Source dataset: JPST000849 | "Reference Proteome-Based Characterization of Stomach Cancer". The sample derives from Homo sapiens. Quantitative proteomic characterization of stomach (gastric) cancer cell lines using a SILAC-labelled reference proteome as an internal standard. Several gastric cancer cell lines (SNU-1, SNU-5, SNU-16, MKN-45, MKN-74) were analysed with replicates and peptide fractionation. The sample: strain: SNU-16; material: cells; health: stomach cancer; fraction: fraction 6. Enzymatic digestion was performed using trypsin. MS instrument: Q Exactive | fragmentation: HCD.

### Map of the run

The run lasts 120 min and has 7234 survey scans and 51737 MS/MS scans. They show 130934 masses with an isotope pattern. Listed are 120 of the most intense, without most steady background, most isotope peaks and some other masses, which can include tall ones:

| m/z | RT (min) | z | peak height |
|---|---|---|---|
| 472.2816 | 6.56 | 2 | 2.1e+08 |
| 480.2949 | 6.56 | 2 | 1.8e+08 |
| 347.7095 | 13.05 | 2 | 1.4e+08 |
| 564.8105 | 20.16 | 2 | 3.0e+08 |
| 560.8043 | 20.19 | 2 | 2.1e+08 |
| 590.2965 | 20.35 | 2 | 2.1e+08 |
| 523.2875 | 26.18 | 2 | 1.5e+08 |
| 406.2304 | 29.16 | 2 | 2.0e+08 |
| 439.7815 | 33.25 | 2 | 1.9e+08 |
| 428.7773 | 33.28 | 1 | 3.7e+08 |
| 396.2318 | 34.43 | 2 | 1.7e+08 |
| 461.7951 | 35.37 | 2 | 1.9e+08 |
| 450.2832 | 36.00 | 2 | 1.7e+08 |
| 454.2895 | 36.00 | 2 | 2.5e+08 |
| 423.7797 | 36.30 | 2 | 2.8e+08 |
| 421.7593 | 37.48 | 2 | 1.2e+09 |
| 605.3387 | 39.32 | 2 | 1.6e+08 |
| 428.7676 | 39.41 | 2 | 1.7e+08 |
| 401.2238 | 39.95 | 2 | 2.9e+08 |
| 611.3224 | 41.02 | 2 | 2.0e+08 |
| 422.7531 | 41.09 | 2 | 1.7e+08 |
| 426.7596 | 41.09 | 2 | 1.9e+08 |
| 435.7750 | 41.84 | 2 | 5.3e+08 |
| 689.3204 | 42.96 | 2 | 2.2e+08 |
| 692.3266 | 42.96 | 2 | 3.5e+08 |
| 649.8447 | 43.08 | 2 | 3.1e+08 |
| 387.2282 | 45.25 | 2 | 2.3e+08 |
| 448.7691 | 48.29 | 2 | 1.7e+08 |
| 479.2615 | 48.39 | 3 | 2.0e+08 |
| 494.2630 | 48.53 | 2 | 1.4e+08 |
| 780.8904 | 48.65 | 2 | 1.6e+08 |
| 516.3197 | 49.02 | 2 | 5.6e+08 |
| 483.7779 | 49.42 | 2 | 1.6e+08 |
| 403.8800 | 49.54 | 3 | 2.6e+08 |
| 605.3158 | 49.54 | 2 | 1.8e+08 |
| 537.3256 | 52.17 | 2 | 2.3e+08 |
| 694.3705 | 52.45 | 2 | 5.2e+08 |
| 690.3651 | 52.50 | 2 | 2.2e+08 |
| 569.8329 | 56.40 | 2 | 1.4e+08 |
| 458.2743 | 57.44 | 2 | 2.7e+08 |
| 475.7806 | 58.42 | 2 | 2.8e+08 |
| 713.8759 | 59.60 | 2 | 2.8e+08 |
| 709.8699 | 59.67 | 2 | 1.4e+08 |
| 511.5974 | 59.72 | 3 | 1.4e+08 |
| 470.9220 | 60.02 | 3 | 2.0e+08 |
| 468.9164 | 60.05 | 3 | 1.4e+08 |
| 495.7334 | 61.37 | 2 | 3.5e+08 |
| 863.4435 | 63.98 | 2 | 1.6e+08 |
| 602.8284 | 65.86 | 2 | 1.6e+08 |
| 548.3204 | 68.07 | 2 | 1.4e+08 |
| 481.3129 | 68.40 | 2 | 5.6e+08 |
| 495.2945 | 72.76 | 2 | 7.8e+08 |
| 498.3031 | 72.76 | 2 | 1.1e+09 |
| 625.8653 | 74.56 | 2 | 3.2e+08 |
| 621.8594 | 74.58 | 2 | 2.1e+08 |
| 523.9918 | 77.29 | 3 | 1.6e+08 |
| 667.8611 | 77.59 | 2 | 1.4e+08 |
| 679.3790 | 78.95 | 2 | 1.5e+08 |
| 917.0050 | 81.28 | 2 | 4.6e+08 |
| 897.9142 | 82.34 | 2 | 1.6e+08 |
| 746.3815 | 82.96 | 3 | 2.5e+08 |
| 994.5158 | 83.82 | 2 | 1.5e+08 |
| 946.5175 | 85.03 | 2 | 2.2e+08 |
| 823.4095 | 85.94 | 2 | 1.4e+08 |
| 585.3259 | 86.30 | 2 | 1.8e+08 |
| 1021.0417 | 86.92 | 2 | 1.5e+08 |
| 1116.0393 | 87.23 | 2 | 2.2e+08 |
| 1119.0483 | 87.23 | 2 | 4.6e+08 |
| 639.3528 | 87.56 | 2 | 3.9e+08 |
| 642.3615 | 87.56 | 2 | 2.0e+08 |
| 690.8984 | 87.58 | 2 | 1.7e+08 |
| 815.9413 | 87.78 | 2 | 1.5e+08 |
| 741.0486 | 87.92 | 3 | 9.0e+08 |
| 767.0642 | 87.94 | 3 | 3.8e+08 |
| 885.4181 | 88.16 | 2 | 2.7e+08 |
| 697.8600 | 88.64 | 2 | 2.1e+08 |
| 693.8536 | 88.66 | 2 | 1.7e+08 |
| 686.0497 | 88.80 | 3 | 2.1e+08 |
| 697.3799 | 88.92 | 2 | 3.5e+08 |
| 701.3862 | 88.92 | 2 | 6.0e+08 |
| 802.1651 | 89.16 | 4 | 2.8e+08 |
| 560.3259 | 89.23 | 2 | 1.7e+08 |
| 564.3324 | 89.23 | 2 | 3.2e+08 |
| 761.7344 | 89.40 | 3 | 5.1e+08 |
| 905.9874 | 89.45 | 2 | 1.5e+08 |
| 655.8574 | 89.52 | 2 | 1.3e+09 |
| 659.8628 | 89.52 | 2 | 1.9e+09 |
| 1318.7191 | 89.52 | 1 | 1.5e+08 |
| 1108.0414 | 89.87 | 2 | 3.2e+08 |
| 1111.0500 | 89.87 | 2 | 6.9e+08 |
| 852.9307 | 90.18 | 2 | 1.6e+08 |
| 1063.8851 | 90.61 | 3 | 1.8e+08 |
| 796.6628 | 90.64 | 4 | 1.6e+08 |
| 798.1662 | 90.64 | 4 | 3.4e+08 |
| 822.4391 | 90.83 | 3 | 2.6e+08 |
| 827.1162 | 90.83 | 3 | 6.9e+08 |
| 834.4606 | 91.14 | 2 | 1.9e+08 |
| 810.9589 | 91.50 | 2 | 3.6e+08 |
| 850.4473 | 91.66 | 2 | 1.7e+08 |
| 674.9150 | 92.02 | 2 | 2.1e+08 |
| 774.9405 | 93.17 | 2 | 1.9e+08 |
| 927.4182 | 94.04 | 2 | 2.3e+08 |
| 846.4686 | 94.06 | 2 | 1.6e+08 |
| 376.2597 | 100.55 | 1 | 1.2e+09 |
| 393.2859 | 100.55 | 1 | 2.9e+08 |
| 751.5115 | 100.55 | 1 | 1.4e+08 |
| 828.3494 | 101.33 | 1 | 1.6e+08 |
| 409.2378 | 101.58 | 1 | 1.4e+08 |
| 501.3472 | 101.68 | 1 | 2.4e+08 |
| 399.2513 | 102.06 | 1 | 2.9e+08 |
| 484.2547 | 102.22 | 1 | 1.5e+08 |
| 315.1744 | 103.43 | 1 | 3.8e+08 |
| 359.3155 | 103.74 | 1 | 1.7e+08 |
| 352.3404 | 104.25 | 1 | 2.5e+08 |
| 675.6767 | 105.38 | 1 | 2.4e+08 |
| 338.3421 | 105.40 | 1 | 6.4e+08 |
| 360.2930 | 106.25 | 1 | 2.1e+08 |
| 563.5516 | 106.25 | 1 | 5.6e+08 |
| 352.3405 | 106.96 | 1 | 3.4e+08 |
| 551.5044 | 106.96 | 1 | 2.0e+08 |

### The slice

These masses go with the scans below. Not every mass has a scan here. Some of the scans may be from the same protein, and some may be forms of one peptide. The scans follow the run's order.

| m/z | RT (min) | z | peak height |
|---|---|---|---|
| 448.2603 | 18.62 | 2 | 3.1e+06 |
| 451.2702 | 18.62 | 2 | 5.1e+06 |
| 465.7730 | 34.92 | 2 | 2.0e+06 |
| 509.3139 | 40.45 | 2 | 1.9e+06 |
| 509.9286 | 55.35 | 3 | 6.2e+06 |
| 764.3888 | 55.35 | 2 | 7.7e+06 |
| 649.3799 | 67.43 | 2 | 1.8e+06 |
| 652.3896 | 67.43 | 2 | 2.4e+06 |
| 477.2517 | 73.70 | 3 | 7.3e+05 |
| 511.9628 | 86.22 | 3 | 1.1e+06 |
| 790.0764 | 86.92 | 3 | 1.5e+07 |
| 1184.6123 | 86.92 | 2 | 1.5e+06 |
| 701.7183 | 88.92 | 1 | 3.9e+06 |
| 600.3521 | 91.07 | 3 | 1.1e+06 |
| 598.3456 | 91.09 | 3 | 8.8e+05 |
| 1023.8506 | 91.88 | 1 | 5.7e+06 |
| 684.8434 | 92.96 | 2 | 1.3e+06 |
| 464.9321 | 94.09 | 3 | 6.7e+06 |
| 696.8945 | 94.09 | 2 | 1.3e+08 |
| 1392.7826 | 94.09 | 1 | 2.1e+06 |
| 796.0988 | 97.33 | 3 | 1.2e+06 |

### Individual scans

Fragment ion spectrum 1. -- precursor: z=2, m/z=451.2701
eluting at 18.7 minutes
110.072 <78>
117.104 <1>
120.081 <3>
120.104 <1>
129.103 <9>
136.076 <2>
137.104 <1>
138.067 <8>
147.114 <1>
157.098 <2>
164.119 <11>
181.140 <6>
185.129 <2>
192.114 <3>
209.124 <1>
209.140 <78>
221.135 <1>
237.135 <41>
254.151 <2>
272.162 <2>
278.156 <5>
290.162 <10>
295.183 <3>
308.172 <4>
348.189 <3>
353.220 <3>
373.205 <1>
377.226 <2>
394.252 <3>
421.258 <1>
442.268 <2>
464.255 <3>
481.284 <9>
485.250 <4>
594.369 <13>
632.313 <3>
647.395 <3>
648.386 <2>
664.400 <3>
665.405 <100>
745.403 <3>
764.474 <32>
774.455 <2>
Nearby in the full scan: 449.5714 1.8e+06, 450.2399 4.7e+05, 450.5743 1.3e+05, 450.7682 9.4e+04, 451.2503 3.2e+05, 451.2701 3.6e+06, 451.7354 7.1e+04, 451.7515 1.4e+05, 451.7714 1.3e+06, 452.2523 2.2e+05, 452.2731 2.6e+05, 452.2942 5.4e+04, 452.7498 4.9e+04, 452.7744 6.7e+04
Best candidate: HVALSVGGR[Label:13C(6)]
Probability correct: 0.99
Peaks accounted for: 665.405 -> y7, 209.140 -> a2, 110.072 -> immonium H, 237.135 -> b2, 764.474 -> y8, 594.369 -> y6, 290.162 -> b3-H2O, 481.284 -> y5, 129.103 -> internal VG-CO, 181.140 -> y1, 278.156 -> y3-NH3, 308.172 -> b3, 647.395 -> y7-H2O, 295.183 -> y3, 394.252 -> y4, 464.255 -> y5-NH3, 157.098 -> internal VG, 272.162 -> internal ALS, 254.151 -> internal ALS-H2O, 377.226 -> y4-NH3, 442.268 -> parent-H2O++, 185.129 -> internal AL, 421.258 -> b4, 221.135 -> y2-NH3

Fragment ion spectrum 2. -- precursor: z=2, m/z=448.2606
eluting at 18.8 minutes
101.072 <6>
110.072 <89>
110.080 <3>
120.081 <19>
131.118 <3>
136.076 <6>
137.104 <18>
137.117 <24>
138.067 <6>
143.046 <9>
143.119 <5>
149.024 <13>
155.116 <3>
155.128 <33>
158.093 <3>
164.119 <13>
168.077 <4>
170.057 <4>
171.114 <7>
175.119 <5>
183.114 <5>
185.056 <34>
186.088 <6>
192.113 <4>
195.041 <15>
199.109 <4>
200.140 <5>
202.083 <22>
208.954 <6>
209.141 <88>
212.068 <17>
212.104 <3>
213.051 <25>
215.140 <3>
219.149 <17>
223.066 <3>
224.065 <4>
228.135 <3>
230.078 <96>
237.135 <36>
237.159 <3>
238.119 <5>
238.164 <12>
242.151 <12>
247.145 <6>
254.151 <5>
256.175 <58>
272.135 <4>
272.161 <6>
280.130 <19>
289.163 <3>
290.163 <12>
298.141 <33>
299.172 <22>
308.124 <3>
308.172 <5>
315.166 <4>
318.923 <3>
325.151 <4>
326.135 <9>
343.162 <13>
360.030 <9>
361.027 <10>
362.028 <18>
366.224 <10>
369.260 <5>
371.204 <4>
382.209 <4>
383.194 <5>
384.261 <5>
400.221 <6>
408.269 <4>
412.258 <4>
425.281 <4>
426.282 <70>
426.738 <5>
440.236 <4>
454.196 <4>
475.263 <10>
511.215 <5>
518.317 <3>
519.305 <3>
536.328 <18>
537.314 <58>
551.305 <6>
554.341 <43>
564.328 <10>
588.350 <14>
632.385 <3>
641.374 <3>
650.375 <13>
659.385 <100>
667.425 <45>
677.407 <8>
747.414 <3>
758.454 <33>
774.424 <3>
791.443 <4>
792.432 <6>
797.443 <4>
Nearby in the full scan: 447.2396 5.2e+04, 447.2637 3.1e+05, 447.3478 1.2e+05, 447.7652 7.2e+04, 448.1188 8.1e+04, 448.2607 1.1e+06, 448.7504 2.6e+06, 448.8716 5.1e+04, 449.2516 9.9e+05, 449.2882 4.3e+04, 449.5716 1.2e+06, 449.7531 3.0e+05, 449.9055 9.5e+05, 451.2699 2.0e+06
Compared with scan 1, the neutral mass is about 6.02 Da lighter. Recurring here: that scan's b2 and b3. Moved by the same mass: that scan's y1 to 175.119, y3 to 289.163, y5 to 475.263, y6 to 588.350, y7 to 659.385.
Best candidate: HVALSVGGR
Probability correct: 0.99
Peaks accounted for: 659.385 -> y7, 110.072 -> immonium H, 209.141 -> a2, 237.135 -> b2, 758.454 -> y8, 588.350 -> y6, 290.163 -> b3-H2O, 475.263 -> y5, 272.161 -> internal ALS, 175.119 -> y1, 308.172 -> b3, 254.151 -> internal ALS-H2O, 371.204 -> y4-NH3, 272.135 -> y3-NH3, 158.093 -> y1-NH3, 641.374 -> y7-H2O, 289.163 -> y3

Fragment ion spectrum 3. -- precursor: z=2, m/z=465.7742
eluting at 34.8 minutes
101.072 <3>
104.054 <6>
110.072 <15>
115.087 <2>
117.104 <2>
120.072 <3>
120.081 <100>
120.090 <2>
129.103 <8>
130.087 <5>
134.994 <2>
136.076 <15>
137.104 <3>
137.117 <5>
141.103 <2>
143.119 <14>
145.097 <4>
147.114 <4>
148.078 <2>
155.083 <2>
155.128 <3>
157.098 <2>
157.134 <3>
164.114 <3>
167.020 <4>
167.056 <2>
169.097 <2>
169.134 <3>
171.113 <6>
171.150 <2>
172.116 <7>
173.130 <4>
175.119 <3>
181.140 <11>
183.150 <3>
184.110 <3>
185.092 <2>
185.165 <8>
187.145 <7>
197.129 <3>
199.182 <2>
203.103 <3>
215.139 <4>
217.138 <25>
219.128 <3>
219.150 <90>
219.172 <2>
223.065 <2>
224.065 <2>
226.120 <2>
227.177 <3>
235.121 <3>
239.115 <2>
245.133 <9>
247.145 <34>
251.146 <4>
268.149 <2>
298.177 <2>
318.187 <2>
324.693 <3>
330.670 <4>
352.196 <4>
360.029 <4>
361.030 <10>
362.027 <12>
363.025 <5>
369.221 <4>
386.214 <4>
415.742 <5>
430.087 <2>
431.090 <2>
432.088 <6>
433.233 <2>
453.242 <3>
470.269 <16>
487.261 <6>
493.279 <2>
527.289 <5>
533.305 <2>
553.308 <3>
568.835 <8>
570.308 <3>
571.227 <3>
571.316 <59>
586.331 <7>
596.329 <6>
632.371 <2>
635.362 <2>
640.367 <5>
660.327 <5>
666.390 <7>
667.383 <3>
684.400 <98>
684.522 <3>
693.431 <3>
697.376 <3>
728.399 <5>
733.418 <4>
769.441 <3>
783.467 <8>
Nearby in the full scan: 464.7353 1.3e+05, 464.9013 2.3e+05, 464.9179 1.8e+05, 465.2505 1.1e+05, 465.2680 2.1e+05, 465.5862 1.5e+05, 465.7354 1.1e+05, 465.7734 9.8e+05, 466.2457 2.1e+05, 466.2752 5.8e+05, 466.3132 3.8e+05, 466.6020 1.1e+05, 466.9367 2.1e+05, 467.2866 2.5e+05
Best candidate: FVITTTSR[Label:13C(6)]
Probability correct: 0.99
Peaks accounted for: 120.081 -> immonium F, 684.400 -> y6, 219.150 -> a2, 571.316 -> y5, 247.145 -> b2, 470.269 -> y4, 181.140 -> y1, 783.467 -> y7, 666.390 -> y6-H2O, 187.145 -> internal IT-CO, 352.196 -> y3-NH3, 369.221 -> y3, 215.139 -> internal IT, 251.146 -> y2-NH3, 453.242 -> y4-NH3, 197.129 -> internal IT-H2O, 553.308 -> y5-H2O, 203.103 -> internal TT, 164.114 -> y1-NH3, 185.092 -> internal TT-H2O

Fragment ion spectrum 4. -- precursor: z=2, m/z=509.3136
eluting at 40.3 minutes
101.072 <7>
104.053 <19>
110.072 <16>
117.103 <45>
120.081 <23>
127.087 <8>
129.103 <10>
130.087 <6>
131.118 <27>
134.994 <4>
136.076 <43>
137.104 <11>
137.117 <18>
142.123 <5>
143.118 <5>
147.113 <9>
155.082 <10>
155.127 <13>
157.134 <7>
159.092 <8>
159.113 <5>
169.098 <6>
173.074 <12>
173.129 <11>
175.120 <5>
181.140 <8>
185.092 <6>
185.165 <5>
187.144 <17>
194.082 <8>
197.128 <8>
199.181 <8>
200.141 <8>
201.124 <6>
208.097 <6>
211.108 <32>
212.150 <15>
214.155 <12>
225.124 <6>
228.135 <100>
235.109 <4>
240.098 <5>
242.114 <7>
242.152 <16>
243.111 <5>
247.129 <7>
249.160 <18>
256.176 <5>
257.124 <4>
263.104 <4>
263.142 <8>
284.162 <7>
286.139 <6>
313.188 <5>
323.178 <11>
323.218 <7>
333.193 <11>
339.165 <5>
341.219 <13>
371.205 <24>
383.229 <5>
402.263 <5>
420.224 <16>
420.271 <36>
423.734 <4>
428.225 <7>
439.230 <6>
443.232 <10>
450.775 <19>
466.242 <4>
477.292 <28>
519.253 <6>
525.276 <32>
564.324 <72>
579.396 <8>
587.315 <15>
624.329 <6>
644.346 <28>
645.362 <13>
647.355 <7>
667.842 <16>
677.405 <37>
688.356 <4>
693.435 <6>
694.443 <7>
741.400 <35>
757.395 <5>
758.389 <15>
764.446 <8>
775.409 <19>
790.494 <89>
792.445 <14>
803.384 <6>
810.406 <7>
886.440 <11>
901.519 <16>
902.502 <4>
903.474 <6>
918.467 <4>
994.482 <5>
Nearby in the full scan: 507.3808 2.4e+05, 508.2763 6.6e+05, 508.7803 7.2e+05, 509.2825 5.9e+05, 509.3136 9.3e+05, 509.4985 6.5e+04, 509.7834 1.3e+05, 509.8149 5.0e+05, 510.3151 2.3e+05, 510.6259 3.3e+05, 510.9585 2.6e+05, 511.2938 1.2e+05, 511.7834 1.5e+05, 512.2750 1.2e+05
Best candidate: VQLISGPPAK[Label:13C(6)15N(2)]
Probability correct: 0.99
Peaks accounted for: 228.135 -> b2, 790.494 -> y8, 564.324 -> y6, 677.405 -> y7, 420.271 -> y4, 211.108 -> b2-NH3, 477.292 -> y5, 450.775 -> y9-H2O++, 137.117 -> y1-H2O, 901.519 -> y9-NH3, 341.219 -> b3, 155.127 -> y1, 200.141 -> a2, 101.072 -> immonium Q, 323.218 -> y3, 242.114 -> internal SGP, 402.263 -> y4-H2O, 339.165 -> internal SGPP

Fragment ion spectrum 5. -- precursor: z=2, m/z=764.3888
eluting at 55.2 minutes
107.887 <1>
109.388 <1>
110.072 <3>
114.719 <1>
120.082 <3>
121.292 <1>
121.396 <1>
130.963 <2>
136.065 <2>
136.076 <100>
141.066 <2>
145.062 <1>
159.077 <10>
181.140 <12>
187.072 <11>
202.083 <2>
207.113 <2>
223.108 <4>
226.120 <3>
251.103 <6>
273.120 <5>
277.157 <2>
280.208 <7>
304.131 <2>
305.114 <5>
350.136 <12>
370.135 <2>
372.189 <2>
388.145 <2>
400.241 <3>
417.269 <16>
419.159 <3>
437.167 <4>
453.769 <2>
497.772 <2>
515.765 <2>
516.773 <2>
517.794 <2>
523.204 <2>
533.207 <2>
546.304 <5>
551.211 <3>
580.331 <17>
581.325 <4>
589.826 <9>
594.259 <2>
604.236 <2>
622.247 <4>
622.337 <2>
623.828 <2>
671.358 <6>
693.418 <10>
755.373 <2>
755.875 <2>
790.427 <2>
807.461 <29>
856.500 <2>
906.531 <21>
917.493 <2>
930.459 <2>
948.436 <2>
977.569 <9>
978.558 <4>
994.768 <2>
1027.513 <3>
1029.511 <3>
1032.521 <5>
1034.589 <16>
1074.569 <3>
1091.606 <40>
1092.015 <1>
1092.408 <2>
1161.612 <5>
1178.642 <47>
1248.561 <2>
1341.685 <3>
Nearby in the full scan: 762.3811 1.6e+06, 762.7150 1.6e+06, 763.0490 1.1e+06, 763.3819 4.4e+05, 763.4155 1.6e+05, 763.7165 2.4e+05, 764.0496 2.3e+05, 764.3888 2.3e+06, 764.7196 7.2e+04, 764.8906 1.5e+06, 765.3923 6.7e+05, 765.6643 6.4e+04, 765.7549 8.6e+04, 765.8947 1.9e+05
Best candidate: DAYSGGAVNLYHVR[Label:13C(6)]
Probability correct: 0.99
Peaks accounted for: 136.076 -> immonium Y, 1178.642 -> y11, 1091.606 -> y10, 807.461 -> y6, 906.531 -> y7, 580.331 -> y4, 417.269 -> y3, 1034.589 -> y9, 181.140 -> y1, 350.136 -> b3, 187.072 -> b2, 693.418 -> y5, 159.077 -> a2, 589.826 -> y11++, 977.569 -> y8, 280.208 -> y2, 671.358 -> y12++, 251.103 -> internal YS, 273.120 -> internal SGGA, 546.304 -> y10++, 1161.612 -> y11-NH3, 622.247 -> b7, 223.108 -> internal YS-CO, 437.167 -> b4, 1341.685 -> y12, 1074.569 -> y10-NH3, 400.241 -> y3-NH3, 551.211 -> b6, 110.072 -> immonium H, 419.159 -> b4-H2O, 948.436 -> b10, 517.794 -> y9++, 202.083 -> internal SGG, 790.427 -> y6-NH3, 604.236 -> b7-H2O, 453.769 -> y7++, 533.207 -> b6-H2O, 755.875 -> parent-NH3++, 1248.561 -> b12, 755.373 -> parent-H2O++, 277.157 -> internal LY, 145.062 -> internal SG

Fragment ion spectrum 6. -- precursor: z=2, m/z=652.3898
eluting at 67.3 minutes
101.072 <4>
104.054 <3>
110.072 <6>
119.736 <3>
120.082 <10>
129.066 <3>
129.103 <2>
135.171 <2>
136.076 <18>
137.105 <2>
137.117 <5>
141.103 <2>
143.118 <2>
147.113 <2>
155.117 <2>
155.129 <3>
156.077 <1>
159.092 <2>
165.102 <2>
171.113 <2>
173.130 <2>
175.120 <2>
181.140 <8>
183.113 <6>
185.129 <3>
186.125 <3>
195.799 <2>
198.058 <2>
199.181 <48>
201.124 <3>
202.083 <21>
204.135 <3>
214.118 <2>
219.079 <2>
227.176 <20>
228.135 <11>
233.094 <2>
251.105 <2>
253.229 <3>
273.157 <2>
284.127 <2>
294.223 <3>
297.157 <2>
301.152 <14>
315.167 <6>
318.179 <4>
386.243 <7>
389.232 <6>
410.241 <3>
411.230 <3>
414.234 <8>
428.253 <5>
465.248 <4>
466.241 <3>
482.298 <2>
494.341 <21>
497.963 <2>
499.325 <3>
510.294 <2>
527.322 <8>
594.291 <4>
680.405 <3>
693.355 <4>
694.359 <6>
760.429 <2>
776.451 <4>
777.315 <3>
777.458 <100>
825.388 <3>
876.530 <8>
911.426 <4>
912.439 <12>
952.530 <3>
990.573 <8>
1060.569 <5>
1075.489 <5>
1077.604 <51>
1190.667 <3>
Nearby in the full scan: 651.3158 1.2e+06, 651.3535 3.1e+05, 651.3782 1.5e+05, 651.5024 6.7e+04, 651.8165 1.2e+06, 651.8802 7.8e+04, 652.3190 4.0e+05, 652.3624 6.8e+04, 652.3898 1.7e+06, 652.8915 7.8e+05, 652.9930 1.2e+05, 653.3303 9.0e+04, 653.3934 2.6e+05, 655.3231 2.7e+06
Best candidate: IISNVPADSLIR[Label:13C(6)]
Probability correct: 0.99
Peaks accounted for: 777.458 -> y7, 1077.604 -> y10, 199.181 -> a2, 494.341 -> y4, 202.083 -> internal SN, 227.176 -> b2, 301.152 -> internal SNV, 181.140 -> y1, 527.322 -> b5, 876.530 -> y8, 414.234 -> internal ISNV, 990.573 -> y9, 183.113 -> internal IS-H2O, 315.167 -> internal ISN, 389.232 -> y7++, 1060.569 -> y10-NH3, 428.253 -> b4, 410.241 -> b4-H2O, 499.325 -> a5, 201.124 -> internal IS, 680.405 -> y6, 411.230 -> b4-NH3, 186.125 -> internal NV-CO, 294.223 -> y2, 510.294 -> b5-NH3, 760.429 -> y7-NH3, 284.127 -> internal PAD, 297.157 -> internal ISN-H2O, 214.118 -> internal NV, 173.130 -> internal IS-CO

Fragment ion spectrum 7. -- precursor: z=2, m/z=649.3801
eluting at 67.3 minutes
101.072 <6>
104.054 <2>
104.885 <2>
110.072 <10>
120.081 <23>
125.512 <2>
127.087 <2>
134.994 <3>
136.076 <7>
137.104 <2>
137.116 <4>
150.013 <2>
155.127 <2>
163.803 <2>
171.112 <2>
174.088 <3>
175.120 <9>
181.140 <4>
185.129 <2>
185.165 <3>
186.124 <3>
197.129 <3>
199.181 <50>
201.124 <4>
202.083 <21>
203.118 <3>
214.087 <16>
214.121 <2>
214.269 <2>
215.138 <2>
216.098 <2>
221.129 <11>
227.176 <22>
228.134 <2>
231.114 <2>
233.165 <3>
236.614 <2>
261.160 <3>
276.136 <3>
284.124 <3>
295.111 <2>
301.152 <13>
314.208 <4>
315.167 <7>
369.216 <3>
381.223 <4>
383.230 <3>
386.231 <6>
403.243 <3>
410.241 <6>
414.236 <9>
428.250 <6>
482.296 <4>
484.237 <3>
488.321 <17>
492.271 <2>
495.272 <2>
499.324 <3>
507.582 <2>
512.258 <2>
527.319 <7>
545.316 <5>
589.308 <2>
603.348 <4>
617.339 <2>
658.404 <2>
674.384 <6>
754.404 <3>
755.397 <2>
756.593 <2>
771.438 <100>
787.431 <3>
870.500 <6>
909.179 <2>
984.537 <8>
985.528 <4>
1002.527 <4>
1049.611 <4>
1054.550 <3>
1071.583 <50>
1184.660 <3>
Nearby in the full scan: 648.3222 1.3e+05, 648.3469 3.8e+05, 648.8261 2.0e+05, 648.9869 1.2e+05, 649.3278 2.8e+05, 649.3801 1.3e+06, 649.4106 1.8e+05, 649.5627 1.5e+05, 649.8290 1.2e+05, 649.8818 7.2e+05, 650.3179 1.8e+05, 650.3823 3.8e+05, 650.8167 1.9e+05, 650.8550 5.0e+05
Relative to scan 6, the neutral mass is about 6.02 Da lighter. Recurring here: scan 6's b2, b4 and b5. Shifted by that mass: that scan's y1 to 175.120, y4 to 488.321, y6 to 674.384, y7 to 771.438, y8 to 870.500.
Best candidate: IISNVPADSLIR
Probability correct: 0.99
Peaks accounted for: 771.438 -> y7, 199.181 -> a2, 1071.583 -> y10, 227.176 -> b2, 202.083 -> internal SN, 488.321 -> y4, 301.152 -> internal SNV, 414.236 -> internal ISNV, 175.120 -> y1, 984.537 -> y9, 527.319 -> b5, 315.167 -> internal ISN, 674.384 -> y6, 428.250 -> b4, 410.241 -> b4-H2O, 870.500 -> y8, 314.208 -> b3, 603.348 -> y5, 201.124 -> internal IS, 186.124 -> internal NV-CO, 1184.660 -> y11, 174.088 -> internal SN-CO, 499.324 -> a5, 484.237 -> internal PADSL, 1054.550 -> y10-NH3, 197.129 -> internal VP, 754.404 -> y7-NH3, 284.124 -> internal PAD, 214.121 -> internal NV

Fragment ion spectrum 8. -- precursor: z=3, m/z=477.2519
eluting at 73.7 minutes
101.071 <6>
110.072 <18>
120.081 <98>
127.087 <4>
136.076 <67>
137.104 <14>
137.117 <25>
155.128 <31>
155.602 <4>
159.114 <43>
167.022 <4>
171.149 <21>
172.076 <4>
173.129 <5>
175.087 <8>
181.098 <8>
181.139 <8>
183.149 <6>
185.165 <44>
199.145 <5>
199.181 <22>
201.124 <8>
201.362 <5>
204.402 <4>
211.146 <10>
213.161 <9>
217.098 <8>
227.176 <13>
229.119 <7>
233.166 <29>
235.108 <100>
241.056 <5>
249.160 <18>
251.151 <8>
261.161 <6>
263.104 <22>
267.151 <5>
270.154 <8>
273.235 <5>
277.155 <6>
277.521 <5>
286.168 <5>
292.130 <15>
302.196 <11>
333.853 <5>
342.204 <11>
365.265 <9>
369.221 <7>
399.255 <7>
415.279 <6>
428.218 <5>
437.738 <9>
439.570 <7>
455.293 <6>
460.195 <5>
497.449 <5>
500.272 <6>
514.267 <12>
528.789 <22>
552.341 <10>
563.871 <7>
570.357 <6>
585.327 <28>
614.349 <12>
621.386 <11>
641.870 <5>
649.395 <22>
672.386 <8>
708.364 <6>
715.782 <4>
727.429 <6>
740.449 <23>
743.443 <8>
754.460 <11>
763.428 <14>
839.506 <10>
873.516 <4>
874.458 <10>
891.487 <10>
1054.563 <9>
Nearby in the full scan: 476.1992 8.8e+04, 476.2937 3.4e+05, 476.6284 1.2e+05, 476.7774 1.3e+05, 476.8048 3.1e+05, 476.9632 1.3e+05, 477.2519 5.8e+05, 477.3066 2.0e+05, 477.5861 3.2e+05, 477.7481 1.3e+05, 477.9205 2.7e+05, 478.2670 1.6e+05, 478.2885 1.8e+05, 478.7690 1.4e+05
Best candidate: DFIYQNPHIFK[Label:13C(6)15N(2)]
Probability correct: 0.99
Peaks accounted for: 235.108 -> a2, 120.081 -> immonium F, 136.076 -> immonium Y, 155.128 -> y1, 137.117 -> y1-H2O, 649.395 -> y5, 263.104 -> b2, 110.072 -> immonium H, 763.428 -> y6, 302.196 -> y2, 552.341 -> y4, 874.458 -> y7-NH3, 891.487 -> y7, 1054.563 -> y8, 437.738 -> y7-NH3++, 101.071 -> immonium Q, 415.279 -> y3

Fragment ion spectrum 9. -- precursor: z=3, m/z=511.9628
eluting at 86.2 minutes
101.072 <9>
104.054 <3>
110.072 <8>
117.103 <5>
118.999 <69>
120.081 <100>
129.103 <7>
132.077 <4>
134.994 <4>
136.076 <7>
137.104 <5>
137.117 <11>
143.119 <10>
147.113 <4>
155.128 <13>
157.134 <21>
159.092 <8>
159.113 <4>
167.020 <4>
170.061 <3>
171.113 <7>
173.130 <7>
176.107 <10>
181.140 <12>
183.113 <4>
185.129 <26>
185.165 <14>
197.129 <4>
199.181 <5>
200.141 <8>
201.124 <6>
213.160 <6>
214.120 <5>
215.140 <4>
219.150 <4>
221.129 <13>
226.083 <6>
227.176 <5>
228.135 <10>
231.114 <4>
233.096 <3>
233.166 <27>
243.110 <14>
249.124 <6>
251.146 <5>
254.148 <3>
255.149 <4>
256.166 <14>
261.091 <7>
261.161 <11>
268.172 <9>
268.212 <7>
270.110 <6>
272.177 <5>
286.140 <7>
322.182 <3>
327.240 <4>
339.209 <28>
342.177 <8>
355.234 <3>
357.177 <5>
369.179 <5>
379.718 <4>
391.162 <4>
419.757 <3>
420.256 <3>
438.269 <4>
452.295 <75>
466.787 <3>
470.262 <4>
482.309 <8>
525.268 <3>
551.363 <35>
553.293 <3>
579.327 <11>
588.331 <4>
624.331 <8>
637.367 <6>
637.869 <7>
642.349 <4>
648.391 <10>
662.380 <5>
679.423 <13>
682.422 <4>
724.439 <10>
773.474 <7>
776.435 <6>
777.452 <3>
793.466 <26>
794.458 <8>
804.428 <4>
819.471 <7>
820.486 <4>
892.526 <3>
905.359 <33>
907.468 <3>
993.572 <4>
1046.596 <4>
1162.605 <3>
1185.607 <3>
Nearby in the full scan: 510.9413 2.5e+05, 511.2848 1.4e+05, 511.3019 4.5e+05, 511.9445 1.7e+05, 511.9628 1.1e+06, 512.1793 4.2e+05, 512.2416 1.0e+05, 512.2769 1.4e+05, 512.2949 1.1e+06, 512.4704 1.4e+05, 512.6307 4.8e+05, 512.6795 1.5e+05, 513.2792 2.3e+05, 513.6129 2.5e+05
Best candidate: LAAVDATVNQVLASR[Label:13C(6)]
Probability correct: 0.99
Peaks accounted for: 452.295 -> y4, 551.363 -> y5, 339.209 -> y3, 793.466 -> y7, 185.129 -> b2, 157.134 -> a2, 256.166 -> b3, 679.423 -> y6, 181.140 -> y1, 101.072 -> immonium Q, 268.172 -> y2, 342.177 -> internal VNQ, 624.331 -> b7-H2O, 286.140 -> internal AVD, 776.435 -> y7-NH3, 251.146 -> y2-NH3, 357.177 -> internal AAVD, 470.262 -> b5, 327.240 -> a4, 993.572 -> y9, 642.349 -> b7, 322.182 -> y3-NH3, 355.234 -> b4, 892.526 -> y8

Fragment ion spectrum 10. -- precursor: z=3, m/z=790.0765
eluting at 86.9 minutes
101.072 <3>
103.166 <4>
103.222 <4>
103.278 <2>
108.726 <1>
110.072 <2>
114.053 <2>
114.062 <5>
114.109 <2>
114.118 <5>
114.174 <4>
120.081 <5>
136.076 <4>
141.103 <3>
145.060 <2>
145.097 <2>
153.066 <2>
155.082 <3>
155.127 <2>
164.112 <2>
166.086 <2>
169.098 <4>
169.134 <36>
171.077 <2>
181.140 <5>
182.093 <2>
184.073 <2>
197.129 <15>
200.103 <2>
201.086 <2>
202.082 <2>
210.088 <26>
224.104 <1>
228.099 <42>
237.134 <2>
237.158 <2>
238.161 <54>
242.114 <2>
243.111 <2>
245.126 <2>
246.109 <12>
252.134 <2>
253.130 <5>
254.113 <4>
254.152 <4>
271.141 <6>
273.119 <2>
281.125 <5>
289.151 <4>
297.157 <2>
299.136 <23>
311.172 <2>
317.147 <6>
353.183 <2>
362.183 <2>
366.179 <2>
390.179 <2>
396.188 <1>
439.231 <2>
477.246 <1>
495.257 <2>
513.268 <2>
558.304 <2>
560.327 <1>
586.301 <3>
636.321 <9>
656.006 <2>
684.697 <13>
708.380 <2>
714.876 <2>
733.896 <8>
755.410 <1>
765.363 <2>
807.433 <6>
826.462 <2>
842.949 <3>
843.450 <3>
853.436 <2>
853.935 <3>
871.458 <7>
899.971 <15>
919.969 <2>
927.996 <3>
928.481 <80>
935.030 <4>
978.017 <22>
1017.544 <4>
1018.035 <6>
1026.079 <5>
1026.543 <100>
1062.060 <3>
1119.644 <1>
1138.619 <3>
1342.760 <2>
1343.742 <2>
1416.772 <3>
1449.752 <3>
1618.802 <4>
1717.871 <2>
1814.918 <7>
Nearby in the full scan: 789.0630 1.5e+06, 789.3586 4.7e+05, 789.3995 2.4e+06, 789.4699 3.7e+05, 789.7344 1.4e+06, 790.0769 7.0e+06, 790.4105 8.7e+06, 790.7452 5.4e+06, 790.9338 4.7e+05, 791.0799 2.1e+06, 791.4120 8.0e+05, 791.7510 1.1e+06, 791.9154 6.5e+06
Best candidate: GSTAPVGGGAFPTIVER[Label:13C(6)]EPWDGR[Label:13C(6)]
Probability correct: 0.99
Peaks accounted for: 1026.543 -> y19++, 928.481 -> y17++, 238.161 -> y2, 228.099 -> b3-H2O, 169.134 -> internal PV-CO, 299.136 -> b4-H2O, 978.017 -> y18++, 197.129 -> internal PV, 899.971 -> y16++, 246.109 -> b3, 636.321 -> y5, 733.896 -> y12++, 871.458 -> y15++, 1018.035 -> y19-NH3++, 317.147 -> b4, 271.141 -> internal VGGG, 807.433 -> y13++, 120.081 -> immonium F, 181.140 -> y1, 169.098 -> internal AP, 1017.544 -> y19-H2O++, 289.151 -> a4, 254.152 -> internal PVG, 1449.752 -> y12-NH3, 843.450 -> y14++ isotope, 1062.060 -> y20++, 842.949 -> y14++, 141.103 -> internal AP-CO, 243.111 -> internal GGGA, 495.257 -> b6-H2O, 439.231 -> internal PVGGGA, 708.380 -> y20+++, 145.060 -> b2, 919.969 -> y17-NH3++, 311.172 -> internal PVGG, 164.112 -> y1-NH3, 765.363 -> y6, 513.268 -> b6, 396.188 -> b5-H2O

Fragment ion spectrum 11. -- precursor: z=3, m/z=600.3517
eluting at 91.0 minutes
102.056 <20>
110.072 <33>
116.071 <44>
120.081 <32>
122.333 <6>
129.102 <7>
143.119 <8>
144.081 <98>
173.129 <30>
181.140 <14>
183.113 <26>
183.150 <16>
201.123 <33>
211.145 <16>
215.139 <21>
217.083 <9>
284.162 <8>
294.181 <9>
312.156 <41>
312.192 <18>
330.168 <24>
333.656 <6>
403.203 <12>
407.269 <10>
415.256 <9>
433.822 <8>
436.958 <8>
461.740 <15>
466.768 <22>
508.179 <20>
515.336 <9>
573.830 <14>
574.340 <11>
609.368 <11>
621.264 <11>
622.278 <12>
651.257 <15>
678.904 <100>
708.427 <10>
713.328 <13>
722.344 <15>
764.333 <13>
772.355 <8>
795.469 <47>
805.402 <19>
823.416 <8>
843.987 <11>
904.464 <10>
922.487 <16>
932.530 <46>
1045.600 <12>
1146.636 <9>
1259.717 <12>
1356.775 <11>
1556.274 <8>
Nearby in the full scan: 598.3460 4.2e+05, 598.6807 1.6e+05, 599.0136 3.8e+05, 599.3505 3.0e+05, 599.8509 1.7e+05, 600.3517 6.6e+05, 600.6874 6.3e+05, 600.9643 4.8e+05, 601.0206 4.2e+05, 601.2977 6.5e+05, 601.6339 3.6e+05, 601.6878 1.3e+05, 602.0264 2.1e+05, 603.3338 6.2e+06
Best candidate: LSEIPLTLHSVSELVR[Label:13C(6)]
Probability correct: 0.99
Peaks accounted for: 678.904 -> y12++, 795.469 -> y7, 932.530 -> y8, 312.156 -> b3-H2O, 110.072 -> immonium H, 201.123 -> b2, 173.129 -> a2, 183.113 -> b2-H2O, 330.168 -> b3, 466.768 -> y8++, 215.139 -> internal LT, 102.056 -> immonium E, 312.192 -> internal PLT, 183.150 -> internal IP-CO, 211.145 -> internal IP, 181.140 -> y1, 573.830 -> y10++, 1259.717 -> y11, 1045.600 -> y9, 609.368 -> y5, 1356.775 -> y12, 708.427 -> y6, 294.181 -> internal PLT-H2O, 1146.636 -> y10, 217.083 -> internal SE

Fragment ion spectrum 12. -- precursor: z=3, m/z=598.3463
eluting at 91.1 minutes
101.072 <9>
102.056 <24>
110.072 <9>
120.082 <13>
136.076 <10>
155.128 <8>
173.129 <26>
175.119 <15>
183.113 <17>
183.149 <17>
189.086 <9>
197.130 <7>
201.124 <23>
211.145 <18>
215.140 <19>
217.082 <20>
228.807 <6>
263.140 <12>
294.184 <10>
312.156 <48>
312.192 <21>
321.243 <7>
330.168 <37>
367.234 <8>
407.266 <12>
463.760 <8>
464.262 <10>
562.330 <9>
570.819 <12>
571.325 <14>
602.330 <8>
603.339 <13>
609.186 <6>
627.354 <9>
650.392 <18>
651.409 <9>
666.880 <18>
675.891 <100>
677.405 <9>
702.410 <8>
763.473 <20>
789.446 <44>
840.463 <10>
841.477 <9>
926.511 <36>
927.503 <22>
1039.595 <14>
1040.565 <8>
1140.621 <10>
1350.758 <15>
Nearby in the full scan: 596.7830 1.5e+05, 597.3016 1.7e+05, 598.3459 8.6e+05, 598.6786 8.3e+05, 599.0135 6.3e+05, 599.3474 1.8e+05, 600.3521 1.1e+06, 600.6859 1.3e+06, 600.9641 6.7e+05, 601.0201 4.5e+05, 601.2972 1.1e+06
Relative to scan 11, the neutral mass is about 6.02 Da lighter. Recurring here: scan 11's b2 and b3. Shifted by that mass: that scan's y1 to 175.119, y5 to 603.339, y6 to 702.410, y7 to 789.446, y8 to 926.511.
Best candidate: LSEIPLTLHSVSELVR
Probability correct: 0.99
Peaks accounted for: 675.891 -> y12++, 312.156 -> b3-H2O, 789.446 -> y7, 330.168 -> b3, 926.511 -> y8, 173.129 -> a2, 102.056 -> immonium E, 201.124 -> b2, 312.192 -> internal PLT, 217.082 -> internal SE, 215.140 -> internal LT, 666.880 -> y12-H2O++, 211.145 -> internal IP, 183.149 -> internal IP-CO, 183.113 -> b2-H2O, 175.119 -> y1, 1350.758 -> y12, 1039.595 -> y9, 571.325 -> y10++ isotope, 603.339 -> y5, 570.819 -> y10++, 1140.621 -> y10, 294.184 -> internal PLT-H2O, 840.463 -> y15++, 110.072 -> immonium H, 562.330 -> internal PLTLH, 627.354 -> y11++, 189.086 -> internal SE-CO, 702.410 -> y6, 463.760 -> y8++, 197.130 -> internal LT-H2O

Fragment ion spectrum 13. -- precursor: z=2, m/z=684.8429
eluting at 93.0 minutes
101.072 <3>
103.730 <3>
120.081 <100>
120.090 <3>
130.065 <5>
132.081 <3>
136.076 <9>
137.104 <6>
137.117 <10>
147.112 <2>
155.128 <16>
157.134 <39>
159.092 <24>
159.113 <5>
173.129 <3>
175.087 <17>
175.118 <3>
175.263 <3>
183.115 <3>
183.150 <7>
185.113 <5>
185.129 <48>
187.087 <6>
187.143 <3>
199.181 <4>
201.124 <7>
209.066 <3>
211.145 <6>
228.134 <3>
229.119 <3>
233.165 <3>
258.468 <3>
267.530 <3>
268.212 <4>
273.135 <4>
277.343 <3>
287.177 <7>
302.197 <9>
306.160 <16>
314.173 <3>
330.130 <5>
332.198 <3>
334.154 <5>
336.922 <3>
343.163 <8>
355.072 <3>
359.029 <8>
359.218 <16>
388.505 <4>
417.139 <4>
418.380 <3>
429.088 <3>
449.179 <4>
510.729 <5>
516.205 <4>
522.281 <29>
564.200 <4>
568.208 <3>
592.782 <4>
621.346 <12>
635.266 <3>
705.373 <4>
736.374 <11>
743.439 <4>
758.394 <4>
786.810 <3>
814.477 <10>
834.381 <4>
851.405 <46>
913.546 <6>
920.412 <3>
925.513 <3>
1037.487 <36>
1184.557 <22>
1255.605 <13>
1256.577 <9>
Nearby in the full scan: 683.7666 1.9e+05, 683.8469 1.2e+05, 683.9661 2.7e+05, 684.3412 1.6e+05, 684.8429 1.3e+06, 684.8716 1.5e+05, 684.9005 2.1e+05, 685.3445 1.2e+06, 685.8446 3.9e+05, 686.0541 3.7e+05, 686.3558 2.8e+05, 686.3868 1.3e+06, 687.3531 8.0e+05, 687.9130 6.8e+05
Best candidate: IAFWDDVYGFK[Label:13C(6)15N(2)]
Probability correct: 0.99
Peaks accounted for: 120.081 -> immonium F, 185.129 -> b2, 851.405 -> y7, 157.134 -> a2, 1037.487 -> y8, 522.281 -> y4, 159.092 -> immonium W, 1184.557 -> y9, 359.218 -> y3, 155.128 -> y1, 306.160 -> internal FW-CO, 1255.605 -> y10, 621.346 -> y5, 736.374 -> y6, 137.117 -> y1-H2O, 136.076 -> immonium Y, 302.197 -> y2, 330.130 -> internal DDV, 334.154 -> internal FW, 510.729 -> y8-NH3++, 592.782 -> y9++, 834.381 -> y7-NH3, 417.139 -> internal WDD, 332.198 -> b3

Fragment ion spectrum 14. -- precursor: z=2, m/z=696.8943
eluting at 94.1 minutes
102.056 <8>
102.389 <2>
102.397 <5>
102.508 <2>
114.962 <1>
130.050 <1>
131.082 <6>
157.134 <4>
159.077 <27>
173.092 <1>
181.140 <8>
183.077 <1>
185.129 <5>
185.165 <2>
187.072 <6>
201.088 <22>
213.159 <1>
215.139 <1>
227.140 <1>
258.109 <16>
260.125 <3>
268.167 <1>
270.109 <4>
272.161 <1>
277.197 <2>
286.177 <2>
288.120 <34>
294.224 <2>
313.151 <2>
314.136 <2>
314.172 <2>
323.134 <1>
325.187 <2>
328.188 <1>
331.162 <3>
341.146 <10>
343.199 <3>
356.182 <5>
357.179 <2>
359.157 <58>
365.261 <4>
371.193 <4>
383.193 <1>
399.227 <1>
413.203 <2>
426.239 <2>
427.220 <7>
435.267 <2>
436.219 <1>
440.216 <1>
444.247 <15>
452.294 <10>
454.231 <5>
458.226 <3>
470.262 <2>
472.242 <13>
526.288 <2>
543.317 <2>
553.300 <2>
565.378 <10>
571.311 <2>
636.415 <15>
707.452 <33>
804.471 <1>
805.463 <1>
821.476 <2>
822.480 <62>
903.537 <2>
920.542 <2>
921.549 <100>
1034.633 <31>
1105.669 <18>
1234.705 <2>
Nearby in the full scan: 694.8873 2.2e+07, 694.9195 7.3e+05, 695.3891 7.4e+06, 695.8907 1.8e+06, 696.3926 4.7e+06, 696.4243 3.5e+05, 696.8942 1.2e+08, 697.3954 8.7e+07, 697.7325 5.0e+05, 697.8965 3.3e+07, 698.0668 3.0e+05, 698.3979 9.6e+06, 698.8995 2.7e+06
Best candidate: TGEAIVDAALSALR[Label:13C(6)]
Probability correct: 0.99
Peaks accounted for: 921.549 -> y9, 822.480 -> y8, 359.157 -> b4, 288.120 -> b3, 707.452 -> y7, 1034.633 -> y10, 159.077 -> b2, 201.088 -> internal EA, 1105.669 -> y11, 258.109 -> internal GEA, 444.247 -> a5, 636.415 -> y6, 472.242 -> b5, 452.294 -> y4, 341.146 -> b4-H2O, 565.378 -> y5, 181.140 -> y1, 102.056 -> immonium E, 187.072 -> internal GE, 131.082 -> a2, 454.231 -> b5-H2O, 185.129 -> internal AI, 270.109 -> b3-H2O, 157.134 -> internal AI-CO, 365.261 -> y3, 371.193 -> internal GEAI, 331.162 -> a4, 343.199 -> internal AALS, 260.125 -> a3, 571.311 -> b6, 294.224 -> y2, 357.179 -> internal VDAA, 903.537 -> y9-H2O, 543.317 -> a6, 553.300 -> b6-H2O, 185.165 -> internal IV-CO, 314.172 -> internal EAI, 277.197 -> y2-NH3, 435.267 -> y4-NH3, 1234.705 -> y12, 173.092 -> internal EA-CO, 272.161 -> internal ALS, 183.077 -> internal EA-H2O, 213.159 -> internal IV, 804.471 -> y8-H2O, 399.227 -> internal AIVD, 328.188 -> internal IVD

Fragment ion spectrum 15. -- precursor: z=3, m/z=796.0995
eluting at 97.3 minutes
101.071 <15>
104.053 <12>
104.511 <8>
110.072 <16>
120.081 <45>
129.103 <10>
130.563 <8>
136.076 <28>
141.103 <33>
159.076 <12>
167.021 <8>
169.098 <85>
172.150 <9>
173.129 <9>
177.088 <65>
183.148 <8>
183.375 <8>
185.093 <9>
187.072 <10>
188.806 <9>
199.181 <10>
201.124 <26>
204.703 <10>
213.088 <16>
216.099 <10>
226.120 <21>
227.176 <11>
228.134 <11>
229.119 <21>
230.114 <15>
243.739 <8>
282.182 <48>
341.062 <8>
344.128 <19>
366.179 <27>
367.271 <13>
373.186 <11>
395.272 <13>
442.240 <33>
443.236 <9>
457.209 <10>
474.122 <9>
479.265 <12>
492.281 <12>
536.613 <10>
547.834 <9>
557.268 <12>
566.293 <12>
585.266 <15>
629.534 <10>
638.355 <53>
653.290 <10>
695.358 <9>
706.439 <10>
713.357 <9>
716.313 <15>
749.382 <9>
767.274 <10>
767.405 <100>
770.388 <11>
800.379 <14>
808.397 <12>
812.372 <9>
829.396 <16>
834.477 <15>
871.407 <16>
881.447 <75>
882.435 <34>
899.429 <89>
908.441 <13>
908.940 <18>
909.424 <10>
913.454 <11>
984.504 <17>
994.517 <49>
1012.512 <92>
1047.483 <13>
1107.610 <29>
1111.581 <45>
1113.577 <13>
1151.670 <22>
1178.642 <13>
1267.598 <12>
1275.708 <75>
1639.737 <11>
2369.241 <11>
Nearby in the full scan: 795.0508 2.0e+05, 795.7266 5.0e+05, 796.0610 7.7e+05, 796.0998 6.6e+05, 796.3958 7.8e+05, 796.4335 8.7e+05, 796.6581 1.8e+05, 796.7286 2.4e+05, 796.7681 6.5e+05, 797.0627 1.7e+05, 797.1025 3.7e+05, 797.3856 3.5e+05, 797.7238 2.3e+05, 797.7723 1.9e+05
Best candidate: IDHLSFGELVPAIINPLDGTEK[Label:13C(6)15N(2)]
Probability correct: 0.99
Peaks accounted for: 767.405 -> y7, 1012.512 -> b9, 899.429 -> b8, 169.098 -> internal PA, 1275.708 -> y12, 881.447 -> y8, 638.355 -> y12++, 282.182 -> internal PAI, 1111.581 -> b10, 120.081 -> immonium F, 141.103 -> internal PA-CO, 442.240 -> y4, 1107.610 -> y10, 366.179 -> b3, 201.124 -> a2, 229.119 -> b2, 110.072 -> immonium H, 1178.642 -> y11, 159.076 -> internal GT, 479.265 -> b4, 557.268 -> y5, 566.293 -> b5, 770.388 -> b7, 228.134 -> internal IN, 227.176 -> internal II, 199.181 -> internal II-CO, 187.072 -> internal GE, 695.358 -> b6-H2O, 713.357 -> b6

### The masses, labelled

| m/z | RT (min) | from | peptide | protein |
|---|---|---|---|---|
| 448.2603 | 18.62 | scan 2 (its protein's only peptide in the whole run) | HVALSVGGR | NUDCD2 (rests on one peptide) |
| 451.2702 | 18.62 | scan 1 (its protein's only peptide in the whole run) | HVALSVGGR[Label:13C(6)] | NUDCD2 (rests on one peptide) |
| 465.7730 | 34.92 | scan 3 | FVITTTSR[Label:13C(6)] | SMCHD1 |
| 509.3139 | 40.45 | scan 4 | VQLISGPPAK[Label:13C(6)15N(2)] | SMCHD1 |
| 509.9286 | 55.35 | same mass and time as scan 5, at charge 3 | DAYSGGAVNLYHVR[Label:13C(6)] | PSMB5 |
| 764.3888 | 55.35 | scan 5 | DAYSGGAVNLYHVR[Label:13C(6)] | PSMB5 |
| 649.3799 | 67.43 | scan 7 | IISNVPADSLIR | BAZ1B |
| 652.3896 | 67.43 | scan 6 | IISNVPADSLIR[Label:13C(6)] | BAZ1B |
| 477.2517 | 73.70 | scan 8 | DFIYQNPHIFK[Label:13C(6)15N(2)] | PRMT3 |
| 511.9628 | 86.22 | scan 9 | LAAVDATVNQVLASR[Label:13C(6)] | PDIA6 |
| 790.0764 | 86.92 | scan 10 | GSTAPVGGGAFPTIVER[Label:13C(6)]EPWDGR[Label:13C(6)] | PDIA6 |
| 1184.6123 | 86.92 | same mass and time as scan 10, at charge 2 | GSTAPVGGGAFPTIVER[Label:13C(6)]EPWDGR[Label:13C(6)] | PDIA6 |
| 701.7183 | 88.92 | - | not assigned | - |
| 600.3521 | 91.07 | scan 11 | LSEIPLTLHSVSELVR[Label:13C(6)] | BAZ1B |
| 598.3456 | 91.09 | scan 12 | LSEIPLTLHSVSELVR | BAZ1B |
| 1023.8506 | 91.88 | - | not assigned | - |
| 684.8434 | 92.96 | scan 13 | IAFWDDVYGFK[Label:13C(6)15N(2)] | PRMT3 |
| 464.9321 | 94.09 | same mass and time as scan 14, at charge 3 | TGEAIVDAALSALR[Label:13C(6)] | PDIA6 |
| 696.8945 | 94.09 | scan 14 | TGEAIVDAALSALR[Label:13C(6)] | PDIA6 |
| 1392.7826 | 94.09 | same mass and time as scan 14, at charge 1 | TGEAIVDAALSALR[Label:13C(6)] | PDIA6 |
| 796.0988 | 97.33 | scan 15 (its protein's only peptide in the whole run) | IDHLSFGELVPAIINPLDGTEK[Label:13C(6)15N(2)] | ERGIC2 (rests on one peptide) |

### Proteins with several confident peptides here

- Scans 3 and 4: 2 peptides of Structural maintenance of chromosomes flexible hinge domain-containing protein 1 (SMCHD1, A6NHR9). These scans cover residues 72-79 and 1247-1256 of its 2005 residues.
- Scans 6, 7, 11 and 12: 2 peptides of Tyrosine-protein kinase BAZ1B (BAZ1B, Q9UIG0). These scans cover residues 232-243 and 678-693 of its 1483 residues.
- Scans 8 and 13: 2 peptides of Protein arginine N-methyltransferase 3 (PRMT3, O60678). These scans cover residues 245-255 and 380-390 of its 531 residues.
- Scans 9, 10 and 14: 3 peptides of Protein disulfide-isomerase A6 (PDIA6, Q15084). These scans cover residues 119-132, 217-231 and 393-415 of its 440 residues.